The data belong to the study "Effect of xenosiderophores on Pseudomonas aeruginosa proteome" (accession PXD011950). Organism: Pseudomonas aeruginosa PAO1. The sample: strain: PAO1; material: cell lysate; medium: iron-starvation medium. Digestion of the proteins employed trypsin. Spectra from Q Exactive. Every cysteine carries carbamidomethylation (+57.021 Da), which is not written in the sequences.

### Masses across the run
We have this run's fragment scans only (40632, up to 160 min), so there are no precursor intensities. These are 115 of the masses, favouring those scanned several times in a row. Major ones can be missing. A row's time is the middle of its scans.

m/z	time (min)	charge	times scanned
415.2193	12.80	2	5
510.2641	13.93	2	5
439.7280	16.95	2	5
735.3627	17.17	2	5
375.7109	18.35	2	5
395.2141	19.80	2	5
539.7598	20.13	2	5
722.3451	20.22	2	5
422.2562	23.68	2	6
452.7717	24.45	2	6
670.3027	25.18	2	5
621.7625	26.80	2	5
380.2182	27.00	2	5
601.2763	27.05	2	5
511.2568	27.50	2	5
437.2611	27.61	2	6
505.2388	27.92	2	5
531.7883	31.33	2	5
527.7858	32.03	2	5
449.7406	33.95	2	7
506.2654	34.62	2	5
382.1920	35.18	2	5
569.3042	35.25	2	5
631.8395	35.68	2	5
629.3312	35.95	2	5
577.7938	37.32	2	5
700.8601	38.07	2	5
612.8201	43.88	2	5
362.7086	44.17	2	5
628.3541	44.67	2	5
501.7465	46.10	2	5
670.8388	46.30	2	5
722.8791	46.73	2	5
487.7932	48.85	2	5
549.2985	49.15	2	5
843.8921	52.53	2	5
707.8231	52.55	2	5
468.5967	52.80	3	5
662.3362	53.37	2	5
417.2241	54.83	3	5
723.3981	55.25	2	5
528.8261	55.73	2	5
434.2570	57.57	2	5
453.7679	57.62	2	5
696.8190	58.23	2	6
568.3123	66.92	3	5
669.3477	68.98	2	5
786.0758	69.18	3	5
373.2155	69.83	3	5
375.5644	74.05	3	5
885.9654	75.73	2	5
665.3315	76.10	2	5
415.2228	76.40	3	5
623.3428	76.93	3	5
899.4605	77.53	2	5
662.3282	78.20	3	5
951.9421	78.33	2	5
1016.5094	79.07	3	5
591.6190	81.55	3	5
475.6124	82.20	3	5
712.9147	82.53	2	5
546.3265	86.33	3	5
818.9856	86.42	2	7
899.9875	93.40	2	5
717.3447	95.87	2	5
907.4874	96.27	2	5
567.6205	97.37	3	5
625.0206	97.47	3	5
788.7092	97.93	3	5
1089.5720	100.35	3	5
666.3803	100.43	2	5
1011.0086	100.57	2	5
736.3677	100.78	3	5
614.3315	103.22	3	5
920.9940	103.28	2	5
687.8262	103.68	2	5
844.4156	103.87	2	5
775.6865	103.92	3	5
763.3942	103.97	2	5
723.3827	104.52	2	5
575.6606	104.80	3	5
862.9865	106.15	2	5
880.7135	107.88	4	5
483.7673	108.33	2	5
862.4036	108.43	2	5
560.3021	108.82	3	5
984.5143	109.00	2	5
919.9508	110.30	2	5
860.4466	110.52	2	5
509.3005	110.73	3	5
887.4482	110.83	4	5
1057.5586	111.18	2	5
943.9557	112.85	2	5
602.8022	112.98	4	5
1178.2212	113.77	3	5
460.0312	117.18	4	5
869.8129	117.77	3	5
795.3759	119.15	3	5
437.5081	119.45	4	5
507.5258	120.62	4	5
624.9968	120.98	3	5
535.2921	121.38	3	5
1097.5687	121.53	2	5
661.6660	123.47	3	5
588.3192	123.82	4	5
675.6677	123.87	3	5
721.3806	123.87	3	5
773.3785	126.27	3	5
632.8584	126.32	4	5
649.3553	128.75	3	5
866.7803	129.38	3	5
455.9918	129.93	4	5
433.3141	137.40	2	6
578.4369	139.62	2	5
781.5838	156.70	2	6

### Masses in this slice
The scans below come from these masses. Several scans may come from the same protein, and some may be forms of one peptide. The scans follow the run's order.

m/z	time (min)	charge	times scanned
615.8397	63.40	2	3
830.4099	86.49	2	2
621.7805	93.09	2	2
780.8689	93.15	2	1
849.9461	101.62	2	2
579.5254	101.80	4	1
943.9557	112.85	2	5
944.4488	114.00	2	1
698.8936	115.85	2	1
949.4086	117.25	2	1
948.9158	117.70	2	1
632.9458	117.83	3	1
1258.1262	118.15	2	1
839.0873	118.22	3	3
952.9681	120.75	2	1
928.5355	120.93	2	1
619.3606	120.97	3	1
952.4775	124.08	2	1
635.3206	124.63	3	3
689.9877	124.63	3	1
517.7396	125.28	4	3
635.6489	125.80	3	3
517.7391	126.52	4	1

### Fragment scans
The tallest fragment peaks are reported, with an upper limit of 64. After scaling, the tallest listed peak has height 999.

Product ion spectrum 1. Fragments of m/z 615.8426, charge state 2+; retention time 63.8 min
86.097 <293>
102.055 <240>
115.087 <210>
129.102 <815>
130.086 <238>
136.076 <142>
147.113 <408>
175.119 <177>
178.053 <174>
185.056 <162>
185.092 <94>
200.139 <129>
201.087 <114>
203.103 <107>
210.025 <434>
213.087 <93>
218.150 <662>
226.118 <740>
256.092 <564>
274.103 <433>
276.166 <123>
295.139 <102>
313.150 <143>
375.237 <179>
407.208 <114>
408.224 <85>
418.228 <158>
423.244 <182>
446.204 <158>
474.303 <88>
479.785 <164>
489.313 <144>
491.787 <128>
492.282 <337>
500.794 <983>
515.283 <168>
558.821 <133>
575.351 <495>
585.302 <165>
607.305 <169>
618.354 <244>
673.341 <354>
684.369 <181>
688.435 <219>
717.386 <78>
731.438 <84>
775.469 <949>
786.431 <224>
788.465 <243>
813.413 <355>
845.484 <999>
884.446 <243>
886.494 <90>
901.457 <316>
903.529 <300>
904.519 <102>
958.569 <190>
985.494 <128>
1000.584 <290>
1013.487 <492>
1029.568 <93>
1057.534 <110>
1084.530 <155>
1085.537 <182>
Peak assignments:
* 86.097 = imm L/I
* 102.055 = a1
* 175.119 = y1
* 203.103 = a2
* 213.087 = b2-H2O
* 276.166 = y2
* 295.139 = int. PQS-H2O
* 313.150 = int. PQS
* 375.237 = y3
* 474.303 = y4
* 491.787 = y9-H2O 2+
* 492.282 = y9-NH3 2+
* 500.794 = y9 2+
* 575.351 = y5
* 688.435 = y6
* 775.469 = y7
* 886.494 = y8-NH3
* 903.529 = y8
* 1000.584 = y9
Candidate sequences:
- ETPQSITVVTR - 0.90
Source protein: Ferripyoverdine receptor (fpvA, P48632)
Probably mixed in: RVEAEVEAEAK, charge 2, m/z 615.82; its peaks: y1 147.113, y2 218.150, y4 418.228, b5 585.302, b6 684.369, b7 813.413, b8 884.446, b9 1013.487, b10 1084.530

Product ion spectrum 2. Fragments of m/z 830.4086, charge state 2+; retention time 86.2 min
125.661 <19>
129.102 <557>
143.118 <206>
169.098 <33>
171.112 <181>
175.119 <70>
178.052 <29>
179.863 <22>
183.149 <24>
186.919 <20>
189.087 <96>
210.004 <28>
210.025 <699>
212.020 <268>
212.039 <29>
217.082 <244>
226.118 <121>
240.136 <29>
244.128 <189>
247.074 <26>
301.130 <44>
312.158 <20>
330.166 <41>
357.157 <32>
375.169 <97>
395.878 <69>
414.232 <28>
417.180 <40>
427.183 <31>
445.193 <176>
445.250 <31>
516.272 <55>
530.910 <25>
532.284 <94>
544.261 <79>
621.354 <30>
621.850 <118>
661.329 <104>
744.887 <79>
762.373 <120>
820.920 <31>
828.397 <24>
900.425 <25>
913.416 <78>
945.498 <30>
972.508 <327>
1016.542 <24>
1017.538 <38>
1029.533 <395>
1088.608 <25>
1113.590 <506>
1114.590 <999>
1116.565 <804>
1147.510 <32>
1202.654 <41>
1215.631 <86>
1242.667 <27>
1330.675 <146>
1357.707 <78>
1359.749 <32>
Peak assignments:
* 175.119 = y1
* 189.087 = a2
* 217.082 = b2
* 226.118 = int. VSG-H2O
* 244.128 = int. VSG
* 312.158 = b3-H2O
* 330.166 = b3
* 427.183 = b4-H2O
* 445.193 = b4
* 445.250 = y4
* 532.284 = y5
* 544.261 = b5
* 661.329 = y6
* 762.373 = y7
* 972.508 = y9
* 1029.533 = y10
* 1116.565 = y11
* 1215.631 = y12
Candidate sequences:
- SELDVSGPLTESGNVR - 0.90
Source protein: Ferripyoverdine receptor (fpvA, P48632)
Probably mixed in: AVMDKPADATLGELAR, charge 2, m/z 829.43; its peaks: b2 171.112, b4 417.180, b8 828.397, y9 945.498, y10 1016.542, y11 1113.590

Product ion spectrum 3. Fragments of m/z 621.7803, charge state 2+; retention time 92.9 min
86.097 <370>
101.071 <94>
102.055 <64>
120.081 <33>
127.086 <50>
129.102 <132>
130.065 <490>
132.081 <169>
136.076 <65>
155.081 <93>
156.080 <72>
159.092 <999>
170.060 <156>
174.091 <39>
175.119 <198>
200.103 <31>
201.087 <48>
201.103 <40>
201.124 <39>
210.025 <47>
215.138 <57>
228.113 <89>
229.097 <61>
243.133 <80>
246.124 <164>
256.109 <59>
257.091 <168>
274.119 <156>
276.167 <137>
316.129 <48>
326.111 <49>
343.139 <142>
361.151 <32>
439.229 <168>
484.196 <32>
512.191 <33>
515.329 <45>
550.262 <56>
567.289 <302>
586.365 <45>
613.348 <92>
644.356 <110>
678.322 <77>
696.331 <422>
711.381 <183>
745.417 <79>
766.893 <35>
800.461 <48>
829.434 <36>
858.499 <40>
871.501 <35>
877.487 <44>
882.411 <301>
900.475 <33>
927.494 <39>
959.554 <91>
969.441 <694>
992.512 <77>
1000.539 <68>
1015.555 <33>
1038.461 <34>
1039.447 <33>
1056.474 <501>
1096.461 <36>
Peak assignments:
* 101.071 = imm Q
* 102.055 = imm E
* 136.076 = imm Y
* 159.092 = imm W
* 175.119 = y1
* 246.124 = a2
* 256.109 = b2-H2O
* 274.119 = b2
* 276.167 = y2
* 316.129 = int. WE
* 343.139 = b3-H2O
* 361.151 = b3
* 439.229 = y3
* 550.262 = y4-NH3
* 567.289 = y4
* 678.322 = y5-H2O
* 696.331 = y5
* 882.411 = y6
* 969.441 = y7
* 1038.461 = y8-H2O
* 1039.447 = y8-NH3
* 1056.474 = y8
Candidate sequences:
- WSSWEQYTR - 0.99
Source protein: Ferripyoverdine receptor (fpvA, P48632)

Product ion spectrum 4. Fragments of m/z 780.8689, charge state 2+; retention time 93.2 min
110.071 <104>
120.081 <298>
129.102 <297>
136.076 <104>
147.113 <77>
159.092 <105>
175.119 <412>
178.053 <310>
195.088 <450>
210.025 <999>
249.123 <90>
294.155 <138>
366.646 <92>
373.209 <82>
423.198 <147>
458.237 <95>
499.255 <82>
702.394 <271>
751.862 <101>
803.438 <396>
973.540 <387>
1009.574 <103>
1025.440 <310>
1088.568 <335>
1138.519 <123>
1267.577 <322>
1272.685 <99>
Peak assignments:
* 110.071 = imm H
* 136.076 = imm Y
* 159.092 = imm W
* 175.119 = y1
* 195.088 = b2
* 294.155 = b3
* 423.198 = b4
* 1025.440 = y9
* 1138.519 = y10
* 1267.577 = y11
Candidate sequences:
- GHVELGAGSWDNYR - 0.90
Source protein: Ferripyoverdine receptor (fpvA, P48632)

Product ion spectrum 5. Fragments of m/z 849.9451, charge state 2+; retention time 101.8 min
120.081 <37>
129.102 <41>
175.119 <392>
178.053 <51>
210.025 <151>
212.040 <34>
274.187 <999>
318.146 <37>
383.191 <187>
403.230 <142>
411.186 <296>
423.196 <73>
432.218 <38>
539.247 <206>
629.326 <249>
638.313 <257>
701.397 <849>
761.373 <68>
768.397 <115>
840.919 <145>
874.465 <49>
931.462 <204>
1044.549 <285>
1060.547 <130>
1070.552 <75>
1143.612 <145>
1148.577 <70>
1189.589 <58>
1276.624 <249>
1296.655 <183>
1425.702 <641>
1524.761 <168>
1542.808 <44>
Peak assignments:
* 175.119 = y1
* 274.187 = y2
* 383.191 = a4
* 403.230 = y3
* 411.186 = b4
* 539.247 = b5
* 629.326 = y5
* 638.313 = b6
* 701.397 = y11 2+
* 768.397 = y6-NH3
* 931.462 = y7-NH3
* 1044.549 = y8-NH3
* 1070.552 = b9
* 1143.612 = y9-NH3
* 1296.655 = b11
* 1425.702 = b12
* 1524.761 = b13
Candidate sequences:
- [-17.0265]-QADIQVLYRPEEVR - 0.99
Source protein: Ferripyoverdine receptor (fpvA, P48632)

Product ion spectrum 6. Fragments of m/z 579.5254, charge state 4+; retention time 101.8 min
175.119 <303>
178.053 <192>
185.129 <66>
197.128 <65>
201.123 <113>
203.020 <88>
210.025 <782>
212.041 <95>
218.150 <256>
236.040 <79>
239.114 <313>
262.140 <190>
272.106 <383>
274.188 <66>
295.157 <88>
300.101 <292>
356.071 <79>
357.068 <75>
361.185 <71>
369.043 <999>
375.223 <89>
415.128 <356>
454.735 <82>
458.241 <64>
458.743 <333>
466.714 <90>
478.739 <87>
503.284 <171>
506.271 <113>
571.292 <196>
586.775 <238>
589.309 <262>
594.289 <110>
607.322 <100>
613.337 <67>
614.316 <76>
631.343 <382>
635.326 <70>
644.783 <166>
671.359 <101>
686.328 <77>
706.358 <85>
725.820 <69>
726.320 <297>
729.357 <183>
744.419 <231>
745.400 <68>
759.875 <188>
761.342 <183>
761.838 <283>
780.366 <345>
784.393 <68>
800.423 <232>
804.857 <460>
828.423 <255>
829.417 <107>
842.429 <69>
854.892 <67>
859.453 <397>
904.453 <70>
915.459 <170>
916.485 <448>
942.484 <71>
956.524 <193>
Peak assignments:
* 175.119 = y1
* 239.114 = b2
* 295.157 = b6-H2O 2+
* 478.739 = y7 2+
* 506.271 = b5
* 586.775 = y9 2+
* 589.309 = b6-H2O
* 607.322 = b6
* 686.328 = y5
* 725.820 = y11 2+
* 726.320 = y11 2+ M+1
* 761.342 = y12 2+
* 761.838 = y12 2+ M+1
* 804.857 = y13 2+
Candidate sequences:
- HTPGITVSAYDTDRNNYYAR isolated at M+1 - 0.99
Source protein: Ferripyoverdine receptor (fpvA, P48632)

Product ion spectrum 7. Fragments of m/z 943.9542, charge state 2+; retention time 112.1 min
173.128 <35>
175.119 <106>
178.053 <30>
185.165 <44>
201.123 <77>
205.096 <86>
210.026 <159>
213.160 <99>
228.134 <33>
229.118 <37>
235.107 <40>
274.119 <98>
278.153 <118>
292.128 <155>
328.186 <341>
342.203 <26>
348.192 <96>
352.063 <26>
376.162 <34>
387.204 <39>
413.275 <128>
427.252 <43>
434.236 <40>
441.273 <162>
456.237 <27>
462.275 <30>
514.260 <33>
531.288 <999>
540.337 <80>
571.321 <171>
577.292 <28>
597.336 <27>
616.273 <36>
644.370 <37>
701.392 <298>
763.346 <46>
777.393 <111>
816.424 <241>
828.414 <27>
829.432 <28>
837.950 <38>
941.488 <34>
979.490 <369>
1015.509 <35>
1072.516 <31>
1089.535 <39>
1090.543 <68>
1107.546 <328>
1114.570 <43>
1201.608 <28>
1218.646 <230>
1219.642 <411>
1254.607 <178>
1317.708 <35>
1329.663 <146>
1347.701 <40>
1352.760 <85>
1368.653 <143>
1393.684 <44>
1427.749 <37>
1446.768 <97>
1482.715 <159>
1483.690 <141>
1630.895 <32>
Peak assignments:
* 173.128 = int. SI-CO
* 175.119 = y1
* 201.123 = int. SI
* 205.096 = b2
* 228.134 = int. IN
* 235.107 = int. FS
* 274.119 = b3-H2O
* 292.128 = b3
* 348.192 = int. FSI
* 376.162 = int. NNF
* 387.204 = b4-H2O
* 434.236 = y4
* 514.260 = y5-NH3
* 531.288 = y5
* 616.273 = b6-NH3
* 644.370 = y6
* 701.392 = y7
* 763.346 = b7-NH3
* 816.424 = y8
* 979.490 = y9
* 1089.535 = y10-H2O
* 1107.546 = y10
* 1254.607 = y11
* 1368.653 = y12
* 1482.715 = y13
Candidate sequences:
- GFSINNFQYDGIPSTAR - 0.99
Source protein: Ferripyoverdine receptor (fpvA, P48632)

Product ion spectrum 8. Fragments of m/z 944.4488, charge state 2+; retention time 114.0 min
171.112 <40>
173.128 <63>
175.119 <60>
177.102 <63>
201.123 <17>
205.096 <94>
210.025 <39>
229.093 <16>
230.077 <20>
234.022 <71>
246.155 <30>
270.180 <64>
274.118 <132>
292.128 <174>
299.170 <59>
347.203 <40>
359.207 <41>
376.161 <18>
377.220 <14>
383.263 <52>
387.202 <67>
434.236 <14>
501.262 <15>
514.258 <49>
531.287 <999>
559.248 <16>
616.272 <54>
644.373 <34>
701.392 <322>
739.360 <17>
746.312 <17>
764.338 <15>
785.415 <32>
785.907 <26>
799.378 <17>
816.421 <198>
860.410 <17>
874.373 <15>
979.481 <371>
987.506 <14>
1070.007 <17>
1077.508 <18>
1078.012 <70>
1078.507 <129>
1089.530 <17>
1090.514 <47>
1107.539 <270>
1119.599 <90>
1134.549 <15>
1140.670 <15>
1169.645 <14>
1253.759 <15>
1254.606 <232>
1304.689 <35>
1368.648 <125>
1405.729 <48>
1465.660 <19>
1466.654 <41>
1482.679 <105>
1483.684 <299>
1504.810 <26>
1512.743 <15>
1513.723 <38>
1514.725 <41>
Against scan 7, this peptide measures about 0.99 Da heavier. The peaks in common include scan 7's y5, y6, y7, y8, y9, y10, y11 and y12. Moved by the same mass: that scan's y13 to 1483.684.
Peak assignments:
* 171.112 = int. GI
* 173.128 = int. SI-CO
* 175.119 = y1
* 177.102 = a2
* 201.123 = int. SI
* 205.096 = b2
* 230.077 = int. N[+0.9840]N
* 246.155 = y2
* 274.118 = b3-H2O
* 292.128 = b3
* 347.203 = y3
* 387.202 = b4-H2O
* 434.236 = y4
* 514.258 = y5-NH3
* 531.287 = y5
* 616.272 = b6-H2O
* 644.373 = y6
* 701.392 = y7
* 816.421 = y8
* 979.481 = y9
* 1089.530 = y10-H2O
* 1090.514 = y10-NH3
* 1107.539 = y10
* 1254.606 = y11
* 1368.648 = y12
* 1465.660 = y13-H2O
* 1466.654 = y13-NH3
* 1483.684 = y13
Candidate sequences:
- GFSIN[+0.9840]NFQYDGIPSTAR - 0.95
Source protein: Ferripyoverdine receptor (fpvA, P48632)

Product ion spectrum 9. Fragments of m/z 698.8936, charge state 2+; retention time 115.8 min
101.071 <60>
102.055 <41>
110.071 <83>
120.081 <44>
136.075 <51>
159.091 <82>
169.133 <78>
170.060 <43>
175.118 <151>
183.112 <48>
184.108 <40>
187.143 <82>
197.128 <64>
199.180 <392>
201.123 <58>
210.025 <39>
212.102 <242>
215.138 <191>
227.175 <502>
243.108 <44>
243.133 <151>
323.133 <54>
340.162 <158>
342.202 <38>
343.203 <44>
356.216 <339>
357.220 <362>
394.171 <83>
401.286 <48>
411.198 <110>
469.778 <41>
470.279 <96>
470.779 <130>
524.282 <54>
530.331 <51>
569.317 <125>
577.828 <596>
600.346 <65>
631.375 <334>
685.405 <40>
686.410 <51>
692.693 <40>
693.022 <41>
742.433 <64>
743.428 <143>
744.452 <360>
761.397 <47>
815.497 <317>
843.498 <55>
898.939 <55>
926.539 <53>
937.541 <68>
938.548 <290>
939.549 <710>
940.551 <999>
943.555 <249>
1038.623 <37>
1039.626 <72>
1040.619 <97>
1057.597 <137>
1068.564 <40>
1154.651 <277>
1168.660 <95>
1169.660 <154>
Peak assignments:
* 101.071 = imm Q
* 102.055 = imm E
* 175.118 = y1
* 215.138 = a2
* 243.133 = b2
* 340.162 = int. PNQ
* 356.216 = int. ELL
* 401.286 = y3
* 411.198 = int. PNQA
* 524.282 = int. PNQAI
* 530.331 = y4
* 569.317 = y10-NH3 2+
* 577.828 = y10 2+
* 631.375 = y5
* 815.497 = y7
* 943.555 = y8
* 1057.597 = y9
* 1154.651 = y10
Candidate sequences:
- LEPNQAITELLR - 0.99
Source protein: Ferripyoverdine receptor (fpvA, P48632)

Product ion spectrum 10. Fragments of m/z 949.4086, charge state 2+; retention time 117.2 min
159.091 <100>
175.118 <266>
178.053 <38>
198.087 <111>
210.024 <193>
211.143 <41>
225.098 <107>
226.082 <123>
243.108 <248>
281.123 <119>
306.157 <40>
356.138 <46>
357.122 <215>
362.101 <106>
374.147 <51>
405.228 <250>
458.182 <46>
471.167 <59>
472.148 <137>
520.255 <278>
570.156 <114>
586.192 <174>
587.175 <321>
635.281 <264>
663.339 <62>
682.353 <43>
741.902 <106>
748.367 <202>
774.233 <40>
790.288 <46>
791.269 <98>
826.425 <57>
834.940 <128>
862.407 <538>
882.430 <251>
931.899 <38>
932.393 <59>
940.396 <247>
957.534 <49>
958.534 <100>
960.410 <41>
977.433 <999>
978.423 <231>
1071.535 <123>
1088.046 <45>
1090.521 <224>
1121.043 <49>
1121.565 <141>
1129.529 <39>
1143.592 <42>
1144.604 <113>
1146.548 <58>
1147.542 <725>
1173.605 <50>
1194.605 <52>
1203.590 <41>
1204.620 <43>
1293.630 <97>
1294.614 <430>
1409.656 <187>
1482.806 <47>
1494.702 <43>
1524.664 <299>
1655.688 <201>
Peak assignments:
* 175.118 = y1
* 225.098 = b2-H2O
* 226.082 = b2-NH3
* 243.108 = b2
* 306.157 = y2
* 356.138 = b3-H2O
* 357.122 = b3-NH3
* 362.101 = int. MDD
* 374.147 = b3
* 405.228 = y3
* 471.167 = b4-H2O
* 472.148 = b4-NH3
* 520.255 = y4
* 586.192 = b5-H2O
* 587.175 = b5-NH3
* 635.281 = y5
* 748.367 = y6
* 790.288 = b7-H2O
* 791.269 = b7-NH3
* 862.407 = y7
* 940.396 = precursor-H2O 2+
* 960.410 = y8-NH3
* 977.433 = y8
* 1090.521 = y9
* 1129.529 = y10-H2O
* 1147.542 = y10
* 1294.614 = y11
* 1524.664 = y13
* 1655.688 = y14
Candidate sequences:
- QNMDDFGLN[+0.9840]NIDDVMR - 0.95
Source protein: Ferripyoverdine receptor (fpvA, P48632)

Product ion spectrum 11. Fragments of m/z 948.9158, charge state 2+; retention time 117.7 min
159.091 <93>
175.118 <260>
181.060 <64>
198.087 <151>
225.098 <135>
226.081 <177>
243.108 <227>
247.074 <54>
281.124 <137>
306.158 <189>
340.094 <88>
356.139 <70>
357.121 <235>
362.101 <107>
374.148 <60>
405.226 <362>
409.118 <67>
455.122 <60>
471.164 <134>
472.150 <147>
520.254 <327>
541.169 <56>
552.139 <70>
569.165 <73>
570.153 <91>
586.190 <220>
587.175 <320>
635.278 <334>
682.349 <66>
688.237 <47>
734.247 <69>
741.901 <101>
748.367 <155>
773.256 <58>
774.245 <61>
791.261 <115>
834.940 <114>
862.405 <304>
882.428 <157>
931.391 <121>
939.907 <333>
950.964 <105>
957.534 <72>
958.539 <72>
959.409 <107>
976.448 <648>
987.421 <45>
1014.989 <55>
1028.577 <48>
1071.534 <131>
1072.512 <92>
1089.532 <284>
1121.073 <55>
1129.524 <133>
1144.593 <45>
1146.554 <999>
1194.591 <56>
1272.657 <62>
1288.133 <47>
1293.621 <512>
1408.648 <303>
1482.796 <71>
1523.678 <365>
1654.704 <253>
Relative to scan 10, the neutral mass is about 0.99 Da lighter. The peaks in common include that scan's b3, y1, y2, y3, y4, y5, y6 and y7. Shifted by that mass: that scan's y8 to 976.448, y9 to 1089.532, y10 to 1146.554, y11 to 1293.621, y13 to 1523.678.
Peak assignments:
* 175.118 = y1
* 225.098 = b2-H2O
* 226.081 = b2-NH3
* 243.108 = b2
* 247.074 = int. MD
* 306.158 = y2
* 356.139 = b3-H2O
* 357.121 = b3-NH3
* 362.101 = int. MDD
* 374.148 = b3
* 405.226 = y3
* 471.164 = b4-H2O
* 472.150 = b4-NH3
* 520.254 = y4
* 586.190 = b5-H2O
* 587.175 = b5-NH3
* 635.278 = y5
* 734.247 = b6-NH3
* 748.367 = y6
* 791.261 = b7-NH3
* 862.405 = y7
* 939.907 = precursor-H2O 2+
* 976.448 = y8
* 1072.512 = y9-NH3
* 1089.532 = y9
* 1129.524 = y10-NH3
* 1146.554 = y10
* 1293.621 = y11
* 1408.648 = y12
* 1523.678 = y13
* 1654.704 = y14
Candidate sequences:
- QNMDDFGLNNIDDVMR - 0.99
Source protein: Ferripyoverdine receptor (fpvA, P48632)

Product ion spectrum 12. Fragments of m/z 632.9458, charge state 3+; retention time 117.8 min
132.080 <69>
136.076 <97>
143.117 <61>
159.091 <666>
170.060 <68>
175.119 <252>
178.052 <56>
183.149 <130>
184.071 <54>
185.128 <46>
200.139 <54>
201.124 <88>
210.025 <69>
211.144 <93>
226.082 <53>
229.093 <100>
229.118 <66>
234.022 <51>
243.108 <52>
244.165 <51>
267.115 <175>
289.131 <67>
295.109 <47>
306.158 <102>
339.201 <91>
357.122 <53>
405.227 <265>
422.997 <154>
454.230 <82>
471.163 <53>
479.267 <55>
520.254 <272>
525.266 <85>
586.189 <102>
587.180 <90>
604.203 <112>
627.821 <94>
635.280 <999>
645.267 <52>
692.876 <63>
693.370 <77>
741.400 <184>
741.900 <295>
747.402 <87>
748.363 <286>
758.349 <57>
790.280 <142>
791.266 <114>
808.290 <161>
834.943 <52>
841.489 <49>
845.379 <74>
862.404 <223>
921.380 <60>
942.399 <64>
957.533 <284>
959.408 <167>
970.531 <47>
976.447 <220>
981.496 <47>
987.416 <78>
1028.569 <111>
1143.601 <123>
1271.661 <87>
Same neutral mass as scan 11, at another charge and at about the same time. Shared peaks include scan 11's y1, y2, y3, y4, y5, y6, y7 and y8.
Peak assignments:
* 175.119 = y1
* 226.082 = b2-NH3
* 229.093 = int. NN
* 243.108 = b2
* 289.131 = y2-NH3
* 306.158 = y2
* 357.122 = b3-NH3
* 405.227 = y3
* 471.163 = b4-H2O
* 520.254 = y4
* 586.189 = b5-H2O
* 587.180 = b5-NH3
* 604.203 = b5
* 635.280 = y5
* 748.363 = y6
* 790.280 = b7-H2O
* 791.266 = b7-NH3
* 808.290 = b7
* 845.379 = y7-NH3
* 862.404 = y7
* 921.380 = b8
* 976.447 = y8
Candidate sequences:
- QNMDDFGLNNIDDVMR - 0.99
Source protein: Ferripyoverdine receptor (fpvA, P48632)
Probably mixed in: IDWPLQDAPLLSEKDR, charge 3, m/z 632.67; its peaks: b2 229.118, y6 747.402, y8 957.533, y9 1028.569, y10 1143.601, y11 1271.661

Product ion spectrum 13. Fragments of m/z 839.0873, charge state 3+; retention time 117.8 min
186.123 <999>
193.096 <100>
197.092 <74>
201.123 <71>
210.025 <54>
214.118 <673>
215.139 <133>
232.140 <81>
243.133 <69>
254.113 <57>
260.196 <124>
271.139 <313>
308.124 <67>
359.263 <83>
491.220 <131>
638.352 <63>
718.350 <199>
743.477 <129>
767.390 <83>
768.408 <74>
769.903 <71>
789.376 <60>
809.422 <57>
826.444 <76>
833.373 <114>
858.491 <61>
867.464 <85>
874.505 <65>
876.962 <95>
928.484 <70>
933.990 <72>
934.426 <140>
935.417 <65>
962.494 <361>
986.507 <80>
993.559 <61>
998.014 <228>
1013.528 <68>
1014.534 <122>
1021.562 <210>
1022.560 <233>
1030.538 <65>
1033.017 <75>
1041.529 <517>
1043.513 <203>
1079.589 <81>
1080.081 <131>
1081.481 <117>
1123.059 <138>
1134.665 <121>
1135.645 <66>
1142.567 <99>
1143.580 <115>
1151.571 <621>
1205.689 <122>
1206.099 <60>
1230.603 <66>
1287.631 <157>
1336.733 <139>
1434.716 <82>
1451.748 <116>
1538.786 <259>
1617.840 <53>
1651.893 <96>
Peak assignments:
* 186.123 = a2
* 197.092 = b2-NH3
* 201.123 = int. LS
* 214.118 = b2
* 215.139 = int. TL
* 254.113 = b3-NH3
* 260.196 = y2
* 271.139 = b3
* 308.124 = int. GYS
* 359.263 = y3
* 743.477 = y6
* 769.903 = y13 2+
* 826.444 = y14 2+
* 876.962 = y15 2+
* 933.990 = y16 2+
* 962.494 = y17 2+
* 998.014 = y18 2+
* 1021.562 = y8
* 1022.560 = y8 M+1
* 1033.017 = y19-NH3 2+
* 1041.529 = y19 2+
* 1123.059 = y20 2+
* 1142.567 = y21-H2O 2+
* 1151.571 = y21 2+
* 1205.689 = y10
* 1336.733 = y11
* 1434.716 = y12-NH3
* 1451.748 = y12
* 1538.786 = y13
Candidate sequences:
- NVGYSAGNTLSDMAIYDRVEVLK - 0.99
Source protein: Ferripyoverdine receptor (fpvA, P48632)

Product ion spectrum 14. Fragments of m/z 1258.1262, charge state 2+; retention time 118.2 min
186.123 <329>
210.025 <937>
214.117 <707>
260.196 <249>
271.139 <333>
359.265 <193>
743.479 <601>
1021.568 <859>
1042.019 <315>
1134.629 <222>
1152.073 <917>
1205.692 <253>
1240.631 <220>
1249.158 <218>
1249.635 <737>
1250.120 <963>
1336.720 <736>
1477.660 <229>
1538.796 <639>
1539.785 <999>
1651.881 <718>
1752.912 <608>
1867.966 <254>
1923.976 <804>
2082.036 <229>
The same neutral mass as scan 13, at another charge and at about the same time. Recurring here: that scan's b3, y2, y3, y6, y8, y10, y11 and y13.
Peak assignments:
* 186.123 = a2
* 214.117 = b2
* 260.196 = y2
* 271.139 = b3
* 359.265 = y3
* 743.479 = y6
* 1021.568 = y8
* 1205.692 = y10
* 1249.635 = precursor-NH3 2+
* 1336.720 = y11
* 1477.660 = b15-NH3
* 1538.796 = y13
* 1651.881 = y14
* 1752.912 = y15
* 1923.976 = y17
* 2082.036 = y19
Candidate sequences:
- NVGYSAGNTLSDMAIYDRVEVLK - 0.99
Source protein: Ferripyoverdine receptor (fpvA, P48632)

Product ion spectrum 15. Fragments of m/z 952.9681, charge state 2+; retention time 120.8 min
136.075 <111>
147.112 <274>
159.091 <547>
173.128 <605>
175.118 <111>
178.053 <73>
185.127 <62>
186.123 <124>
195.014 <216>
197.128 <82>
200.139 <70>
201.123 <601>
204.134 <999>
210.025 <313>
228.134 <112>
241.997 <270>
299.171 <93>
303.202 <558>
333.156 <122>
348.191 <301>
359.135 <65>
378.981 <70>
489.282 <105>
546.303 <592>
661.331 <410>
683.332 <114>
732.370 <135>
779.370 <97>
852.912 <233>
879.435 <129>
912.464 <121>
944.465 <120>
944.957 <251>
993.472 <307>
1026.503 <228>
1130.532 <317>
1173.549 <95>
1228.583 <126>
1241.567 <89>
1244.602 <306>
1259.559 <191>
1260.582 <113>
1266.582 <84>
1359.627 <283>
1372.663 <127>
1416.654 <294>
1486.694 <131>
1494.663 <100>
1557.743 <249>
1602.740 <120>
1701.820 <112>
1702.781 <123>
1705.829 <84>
Peak assignments:
* 147.112 = y1
* 159.091 = imm W
* 173.128 = a2
* 186.123 = y2-H2O
* 200.139 = int. NL-CO
* 201.123 = b2
* 204.134 = y2
* 228.134 = int. NL
* 299.171 = int. ANL
* 303.202 = y3
* 333.156 = int. FAN
* 348.191 = b3
* 359.135 = int. N[+0.9840]GW
* 489.282 = y4
* 546.303 = y5
* 661.331 = y6
* 732.370 = y7
* 779.370 = y14 2+
* 852.912 = y15 2+
* 879.435 = y8
* 912.464 = b8
* 944.465 = precursor-NH3 2+
* 993.472 = y9
* 1026.503 = b9
* 1130.532 = y10
* 1173.549 = b10
* 1241.567 = y11-H2O
* 1244.602 = b11
* 1259.559 = y11
* 1359.627 = b12
* 1372.663 = y12
* 1416.654 = b13
* 1486.694 = y13
* 1557.743 = y14
* 1602.740 = b14
* 1701.820 = b15
Candidate sequences:
- TVFANLEHNFAN[+0.9840]GWVGK - 0.99
Source protein: Ferripyoverdine receptor (fpvA, P48632)

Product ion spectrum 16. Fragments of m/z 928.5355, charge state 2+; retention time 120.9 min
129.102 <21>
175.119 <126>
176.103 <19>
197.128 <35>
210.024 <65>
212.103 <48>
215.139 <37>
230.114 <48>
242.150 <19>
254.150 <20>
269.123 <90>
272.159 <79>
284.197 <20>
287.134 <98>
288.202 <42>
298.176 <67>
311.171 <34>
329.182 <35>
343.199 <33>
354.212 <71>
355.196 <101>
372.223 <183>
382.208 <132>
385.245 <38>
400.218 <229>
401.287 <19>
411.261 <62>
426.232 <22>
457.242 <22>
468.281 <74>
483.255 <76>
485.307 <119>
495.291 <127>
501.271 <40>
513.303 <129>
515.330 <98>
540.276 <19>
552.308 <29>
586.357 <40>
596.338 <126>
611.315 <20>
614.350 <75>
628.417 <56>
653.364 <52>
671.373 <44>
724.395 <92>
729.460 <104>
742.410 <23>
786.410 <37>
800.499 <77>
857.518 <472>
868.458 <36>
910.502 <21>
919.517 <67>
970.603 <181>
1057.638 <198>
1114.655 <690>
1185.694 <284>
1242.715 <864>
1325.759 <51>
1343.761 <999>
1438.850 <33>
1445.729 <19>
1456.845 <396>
Peak assignments:
* 175.119 = y1
* 197.128 = int. LT-H2O
* 212.103 = b3-H2O
* 215.139 = int. LT
* 230.114 = b3
* 242.150 = int. LGA
* 254.150 = int. TGL-H2O
* 269.123 = b4-H2O
* 272.159 = int. TGL
* 284.197 = int. GLL
* 287.134 = b4
* 288.202 = y2
* 311.171 = int. TIN-H2O
* 329.182 = int. TIN
* 343.199 = int. ATGL
* 372.223 = a5
* 382.208 = b5-H2O
* 385.245 = int. TGLL
* 400.218 = b5
* 401.287 = y3
* 485.307 = a6
* 495.291 = b6-H2O
* 513.303 = b6
* 515.330 = y4
* 586.357 = a7
* 596.338 = b7-H2O
* 614.350 = b7
* 628.417 = y5
* 653.364 = b8-H2O
* 671.373 = b8
* 724.395 = b9-H2O
* 729.460 = y6
* 742.410 = b9
* 800.499 = y7
* 857.518 = y8
* 868.458 = b11-H2O
* 970.603 = y9
* 1057.638 = y10
* 1114.655 = y11
* 1185.694 = y12
* 1242.715 = y13
* 1325.759 = y14-H2O
* 1343.761 = y14
* 1456.845 = y15
Candidate sequences:
- GATGLLTGAGSLGATINLIR - 0.99
Source protein: Ferripyoverdine receptor (fpvA, P48632)

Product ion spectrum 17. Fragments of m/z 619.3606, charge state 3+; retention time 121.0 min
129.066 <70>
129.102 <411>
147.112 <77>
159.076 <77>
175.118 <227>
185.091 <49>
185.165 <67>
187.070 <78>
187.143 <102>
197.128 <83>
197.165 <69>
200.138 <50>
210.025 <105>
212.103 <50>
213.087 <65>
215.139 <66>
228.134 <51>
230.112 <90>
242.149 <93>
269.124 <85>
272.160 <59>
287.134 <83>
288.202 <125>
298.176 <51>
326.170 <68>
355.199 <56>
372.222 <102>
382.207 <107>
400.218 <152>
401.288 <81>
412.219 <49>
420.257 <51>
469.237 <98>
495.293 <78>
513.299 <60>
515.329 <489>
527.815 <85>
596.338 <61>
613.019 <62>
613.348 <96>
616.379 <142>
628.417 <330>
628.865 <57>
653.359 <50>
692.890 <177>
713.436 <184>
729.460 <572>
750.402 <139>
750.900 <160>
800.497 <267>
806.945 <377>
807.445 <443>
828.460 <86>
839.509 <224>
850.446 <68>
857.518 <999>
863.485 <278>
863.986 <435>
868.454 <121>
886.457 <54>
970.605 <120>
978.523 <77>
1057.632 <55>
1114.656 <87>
The same neutral mass as scan 16, in a different charge state and at about the same time. Shared peaks include scan 16's y4, y5, y6, y7, y8, y9, y10 and y11.
Peak assignments:
* 129.066 = b2
* 159.076 = int. TG
* 175.118 = y1
* 187.143 = int. LT-CO
* 197.128 = int. LT-H2O
* 200.138 = int. IN-CO
* 212.103 = b3-H2O
* 215.139 = int. LT
* 228.134 = int. IN
* 230.112 = b3
* 242.149 = int. LGA
* 269.124 = b4-H2O
* 272.160 = int. TGL
* 287.134 = b4
* 288.202 = y2
* 372.222 = a5
* 382.207 = b5-H2O
* 400.218 = b5
* 401.288 = y3
* 420.257 = y8-H2O 2+
* 495.293 = b6-H2O
* 513.299 = b6
* 515.329 = y4
* 596.338 = b7-H2O
* 613.348 = precursor-H2O 3+
* 628.417 = y5
* 653.359 = b8-H2O
* 729.460 = y6
* 800.497 = y7
* 839.509 = y8-H2O
* 857.518 = y8
* 868.454 = b11-H2O
* 886.457 = b11
* 970.605 = y9
* 1057.632 = y10
* 1114.656 = y11
Candidate sequences:
- GATGLLTGAGSLGATINLIR - 0.99
Source protein: Ferripyoverdine receptor (fpvA, P48632)

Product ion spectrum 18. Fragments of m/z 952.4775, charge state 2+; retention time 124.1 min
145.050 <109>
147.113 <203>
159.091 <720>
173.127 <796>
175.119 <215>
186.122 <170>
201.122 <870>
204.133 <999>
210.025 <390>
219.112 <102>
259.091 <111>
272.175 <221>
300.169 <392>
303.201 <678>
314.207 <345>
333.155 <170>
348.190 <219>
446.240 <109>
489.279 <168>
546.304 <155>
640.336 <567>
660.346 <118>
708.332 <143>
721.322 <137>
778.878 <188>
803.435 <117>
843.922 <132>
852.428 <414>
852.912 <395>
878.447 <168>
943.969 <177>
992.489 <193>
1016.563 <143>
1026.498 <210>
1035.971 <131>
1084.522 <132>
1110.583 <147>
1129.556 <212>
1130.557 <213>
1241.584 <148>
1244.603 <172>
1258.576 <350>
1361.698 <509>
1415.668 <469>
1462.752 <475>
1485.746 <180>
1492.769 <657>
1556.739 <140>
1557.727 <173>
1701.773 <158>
Compared with scan 15, the neutral mass is about 0.98 Da lighter. The peaks in common include that scan's b3, b9, b11, y1, y2, y3, y4 and y5. Moved by the same mass: scan 15's b13 to 1415.668, y6 to 660.346, y8 to 878.447, y9 to 992.489, y10 to 1129.556.
Peak assignments:
* 147.113 = y1
* 159.091 = imm W
* 173.127 = a2
* 186.122 = y2-H2O
* 201.122 = b2
* 204.133 = y2
* 219.112 = int. FA
* 303.201 = y3
* 333.155 = int. FAN
* 348.190 = b3
* 446.240 = int. FANL
* 489.279 = y4
* 546.304 = y5
* 660.346 = y6
* 708.332 = b13 2+
* 778.878 = y14 2+
* 852.428 = y15 2+
* 878.447 = y8
* 943.969 = precursor-NH3 2+
* 992.489 = y9
* 1026.498 = b9
* 1129.556 = y10
* 1130.557 = y10 M+1
* 1241.584 = y11-NH3
* 1244.603 = b11
* 1258.576 = y11
* 1415.668 = b13
* 1485.746 = y13
* 1556.739 = y14
Candidate sequences:
- TVFANLEHNFANGWVGK - 0.99
Source protein: Ferripyoverdine receptor (fpvA, P48632)

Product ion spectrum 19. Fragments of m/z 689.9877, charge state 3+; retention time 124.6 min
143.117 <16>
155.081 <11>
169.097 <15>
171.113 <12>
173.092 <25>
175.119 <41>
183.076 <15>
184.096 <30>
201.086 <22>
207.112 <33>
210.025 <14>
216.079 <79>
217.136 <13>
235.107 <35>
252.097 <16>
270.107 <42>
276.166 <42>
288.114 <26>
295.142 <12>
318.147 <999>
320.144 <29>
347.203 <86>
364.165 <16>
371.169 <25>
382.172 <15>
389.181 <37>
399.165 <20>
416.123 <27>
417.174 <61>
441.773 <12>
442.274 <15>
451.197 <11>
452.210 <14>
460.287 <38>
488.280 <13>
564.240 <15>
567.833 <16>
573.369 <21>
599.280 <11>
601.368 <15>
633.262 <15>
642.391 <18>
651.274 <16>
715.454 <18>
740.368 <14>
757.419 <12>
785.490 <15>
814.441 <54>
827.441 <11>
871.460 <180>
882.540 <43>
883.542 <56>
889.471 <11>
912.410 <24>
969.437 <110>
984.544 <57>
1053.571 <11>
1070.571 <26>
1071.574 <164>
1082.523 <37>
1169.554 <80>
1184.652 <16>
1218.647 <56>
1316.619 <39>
Peak assignments:
* 143.117 = a2
* 171.113 = b2
* 175.119 = y1
Candidate sequences:
- AVAAYQDKHSFMDHYER - 0.60
Source protein: Ferripyoverdine receptor (fpvA, P48632), if the peptide is right
Probably mixed in: MIVRPVTSADLPALIELAR, charge 3, m/z 689.07; its peaks: y4 488.280, y5 601.368, y7 785.490, y8 882.540, b10 1070.571

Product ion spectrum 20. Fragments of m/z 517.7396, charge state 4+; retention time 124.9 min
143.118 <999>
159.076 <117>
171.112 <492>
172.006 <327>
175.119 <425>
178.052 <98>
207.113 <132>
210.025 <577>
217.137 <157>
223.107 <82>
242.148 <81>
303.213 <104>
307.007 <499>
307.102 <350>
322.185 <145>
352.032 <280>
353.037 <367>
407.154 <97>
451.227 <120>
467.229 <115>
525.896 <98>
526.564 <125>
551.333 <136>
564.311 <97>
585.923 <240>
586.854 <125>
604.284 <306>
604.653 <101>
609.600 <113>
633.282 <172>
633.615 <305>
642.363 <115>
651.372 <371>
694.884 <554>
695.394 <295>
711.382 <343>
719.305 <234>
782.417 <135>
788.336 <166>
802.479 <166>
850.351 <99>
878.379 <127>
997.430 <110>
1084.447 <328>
Peak assignments:
* 143.118 = a2
* 171.112 = b2
* 175.119 = y1
* 242.148 = b3
* 407.154 = int. YQD
* 467.229 = y3
* 585.923 = y13 3+
* 604.284 = y4
* 609.600 = y14 3+
* 633.282 = y15 3+
* 633.615 = y15 3+ M+1
* 719.305 = y5
* 788.336 = y12-NH3 2+
* 850.351 = y6
* 878.379 = y13 2+
* 997.430 = y7
* 1084.447 = y8
Candidate sequences:
- AVAAYQDKHSFMDHYER - 0.99
Source protein: Ferripyoverdine receptor (fpvA, P48632)

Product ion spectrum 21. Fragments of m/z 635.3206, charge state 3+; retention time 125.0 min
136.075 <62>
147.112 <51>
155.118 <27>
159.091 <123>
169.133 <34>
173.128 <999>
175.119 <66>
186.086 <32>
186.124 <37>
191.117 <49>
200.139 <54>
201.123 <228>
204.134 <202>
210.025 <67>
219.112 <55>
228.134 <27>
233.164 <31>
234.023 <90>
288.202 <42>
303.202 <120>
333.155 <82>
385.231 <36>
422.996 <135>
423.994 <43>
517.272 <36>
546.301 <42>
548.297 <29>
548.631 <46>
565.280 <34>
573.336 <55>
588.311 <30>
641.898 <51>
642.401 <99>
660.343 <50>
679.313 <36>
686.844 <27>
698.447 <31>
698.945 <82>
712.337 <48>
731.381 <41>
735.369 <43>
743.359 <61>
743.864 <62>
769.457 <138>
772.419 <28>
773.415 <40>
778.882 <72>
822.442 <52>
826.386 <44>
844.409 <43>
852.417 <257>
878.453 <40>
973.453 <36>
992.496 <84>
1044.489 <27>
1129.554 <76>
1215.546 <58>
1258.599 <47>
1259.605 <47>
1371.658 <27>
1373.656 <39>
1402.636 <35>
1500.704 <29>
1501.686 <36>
The same neutral mass as scan 18, in a different charge state. The peaks in common include scan 18's y5, y6, y8, y9, y10, y11, y14 2+ and y15 2+.
Peak assignments:
* 147.112 = y1
* 159.091 = imm W
* 173.128 = a2
* 186.086 = int. AN
* 186.124 = y2-H2O
* 191.117 = int. FA-CO
* 200.139 = int. NL-CO
* 201.123 = b2
* 204.134 = y2
* 219.112 = int. FA
* 228.134 = int. NL
* 303.202 = y3
* 333.155 = int. FAN
* 546.301 = y5
* 565.280 = y10 2+
* 660.343 = y6
* 731.381 = y7
* 743.359 = y13 2+
* 743.864 = y13 2+ M+1
* 778.882 = y14 2+
* 852.417 = y15 2+
* 878.453 = y8
* 992.496 = y9
* 1129.554 = y10
* 1258.599 = y11
* 1259.605 = y11 M+1
Candidate sequences:
- TVFANLEHNFANGWVGK - 0.99
Source protein: Ferripyoverdine receptor (fpvA, P48632)

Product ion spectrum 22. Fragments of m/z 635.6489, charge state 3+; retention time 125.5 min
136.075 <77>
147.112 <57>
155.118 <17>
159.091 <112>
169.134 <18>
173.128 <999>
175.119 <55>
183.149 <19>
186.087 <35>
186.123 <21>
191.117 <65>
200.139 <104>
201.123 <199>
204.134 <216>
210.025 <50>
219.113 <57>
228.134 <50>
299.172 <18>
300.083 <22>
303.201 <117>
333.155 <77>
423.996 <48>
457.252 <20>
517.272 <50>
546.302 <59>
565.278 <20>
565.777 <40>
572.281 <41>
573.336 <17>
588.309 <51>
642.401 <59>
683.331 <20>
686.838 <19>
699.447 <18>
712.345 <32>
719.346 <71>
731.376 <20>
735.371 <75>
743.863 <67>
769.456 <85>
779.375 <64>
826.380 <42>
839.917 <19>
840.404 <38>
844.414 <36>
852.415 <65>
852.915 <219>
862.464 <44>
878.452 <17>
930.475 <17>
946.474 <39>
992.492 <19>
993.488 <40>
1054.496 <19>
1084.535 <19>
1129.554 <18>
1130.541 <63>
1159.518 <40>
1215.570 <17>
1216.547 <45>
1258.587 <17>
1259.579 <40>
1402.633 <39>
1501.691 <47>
Same neutral mass as scan 15, in a different charge state, but 5 min later. A modification may sit on another residue here, which would move the fragments between the two sites. Recurring here: scan 15's y2, y3, y5, y9, y10, y11, y14 2+ and y15 2+.
Peak assignments:
* 147.112 = y1
* 159.091 = imm W
* 173.128 = a2
* 186.087 = int. AN
* 186.123 = y2-H2O
* 191.117 = int. FA-CO
* 200.139 = int. NL-CO
* 201.123 = b2
* 204.134 = y2
* 219.113 = int. FA
* 228.134 = int. NL
* 299.172 = int. ANL
* 303.201 = y3
* 333.155 = int. FAN
* 546.302 = y5
* 565.777 = y10 2+
* 686.838 = y12 2+
* 731.376 = y7
* 743.863 = y13 2+
* 779.375 = y14 2+
* 852.915 = y15 2+
* 878.452 = y8
* 993.488 = y9
* 1130.541 = y10
* 1259.579 = y11
Candidate sequences:
- TVFANLEHN[+0.9840]FANGWVGK - 0.75
- TVFAN[+0.9840]LEHNFANGWVGK - 0.10
The peaks do not settle the modification site.
Source protein: Ferripyoverdine receptor (fpvA, P48632)

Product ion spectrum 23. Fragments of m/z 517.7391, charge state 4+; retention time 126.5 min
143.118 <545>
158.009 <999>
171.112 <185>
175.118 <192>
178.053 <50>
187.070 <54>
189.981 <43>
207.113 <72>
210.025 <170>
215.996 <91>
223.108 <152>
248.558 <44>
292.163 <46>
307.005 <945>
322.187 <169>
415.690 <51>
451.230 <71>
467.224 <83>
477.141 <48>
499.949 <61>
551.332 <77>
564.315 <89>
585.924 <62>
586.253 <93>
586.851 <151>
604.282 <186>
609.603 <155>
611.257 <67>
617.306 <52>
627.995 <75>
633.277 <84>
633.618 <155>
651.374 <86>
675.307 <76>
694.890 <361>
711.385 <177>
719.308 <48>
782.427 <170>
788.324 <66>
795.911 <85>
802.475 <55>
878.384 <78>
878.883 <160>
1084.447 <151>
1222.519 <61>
Same precursor as scan 20, but 2 min later. The peaks in common include that scan's y3, y4, y5, y8, y13 2+, y13 3+, y14 3+ and y15 3+.
Peak assignments:
* 143.118 = a2
* 171.112 = b2
* 175.118 = y1
* 467.224 = y3
* 585.924 = y13 3+
* 604.282 = y4
* 609.603 = y14 3+
* 611.257 = y9 2+
* 633.277 = y15 3+
* 719.308 = y5
* 878.384 = y13 2+
* 878.883 = y13 2+ M+1
* 1084.447 = y8
Candidate sequences:
- AVAAYQDKHSFMDHYER - 0.99
Source protein: Ferripyoverdine receptor (fpvA, P48632)

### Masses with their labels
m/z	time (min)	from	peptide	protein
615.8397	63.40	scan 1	ETPQSITVVTR	fpvA
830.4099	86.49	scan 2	SELDVSGPLTESGNVR	fpvA
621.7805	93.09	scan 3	WSSWEQYTR	fpvA
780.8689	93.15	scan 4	GHVELGAGSWDNYR	fpvA
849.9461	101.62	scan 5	[-17.0265]-QADIQVLYRPEEVR	fpvA
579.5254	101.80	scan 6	HTPGITVSAYDTDRNNYYAR isolated at M+1	fpvA
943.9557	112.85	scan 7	GFSINNFQYDGIPSTAR	fpvA
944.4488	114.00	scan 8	GFSIN[+0.9840]NFQYDGIPSTAR	fpvA
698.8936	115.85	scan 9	LEPNQAITELLR	fpvA
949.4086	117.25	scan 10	QNMDDFGLN[+0.9840]NIDDVMR	fpvA
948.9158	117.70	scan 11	QNMDDFGLNNIDDVMR	fpvA
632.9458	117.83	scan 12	QNMDDFGLNNIDDVMR	fpvA
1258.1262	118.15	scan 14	NVGYSAGNTLSDMAIYDRVEVLK	fpvA
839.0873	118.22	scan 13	NVGYSAGNTLSDMAIYDRVEVLK	fpvA
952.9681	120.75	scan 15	TVFANLEHNFAN[+0.9840]GWVGK	fpvA
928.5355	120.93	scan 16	GATGLLTGAGSLGATINLIR	fpvA
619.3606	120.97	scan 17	GATGLLTGAGSLGATINLIR	fpvA
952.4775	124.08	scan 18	TVFANLEHNFANGWVGK	fpvA
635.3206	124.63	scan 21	TVFANLEHNFANGWVGK	fpvA
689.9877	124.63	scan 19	AVAAYQDKHSFMDHYER (uncertain)	fpvA, if the peptide is right
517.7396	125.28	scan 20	AVAAYQDKHSFMDHYER	fpvA
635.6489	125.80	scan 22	TVFANLEHN[+0.9840]FANGWVGK (site uncertain)	fpvA
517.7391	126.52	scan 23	AVAAYQDKHSFMDHYER	fpvA

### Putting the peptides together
- Scans 1, 2, 3, 4, 5, 6, 7, 8, 9, 10, 11, 12, 13, 14, 15, 16, 17, 18, 20, 21, 22 and 23: 13 peptides of Ferripyoverdine receptor (fpvA, P48632). These scans cover residues 65-78, 89-100, 164-270, 279-308, 311-327 and 388-413 of its 815 residues. Scan 19 may belong here too.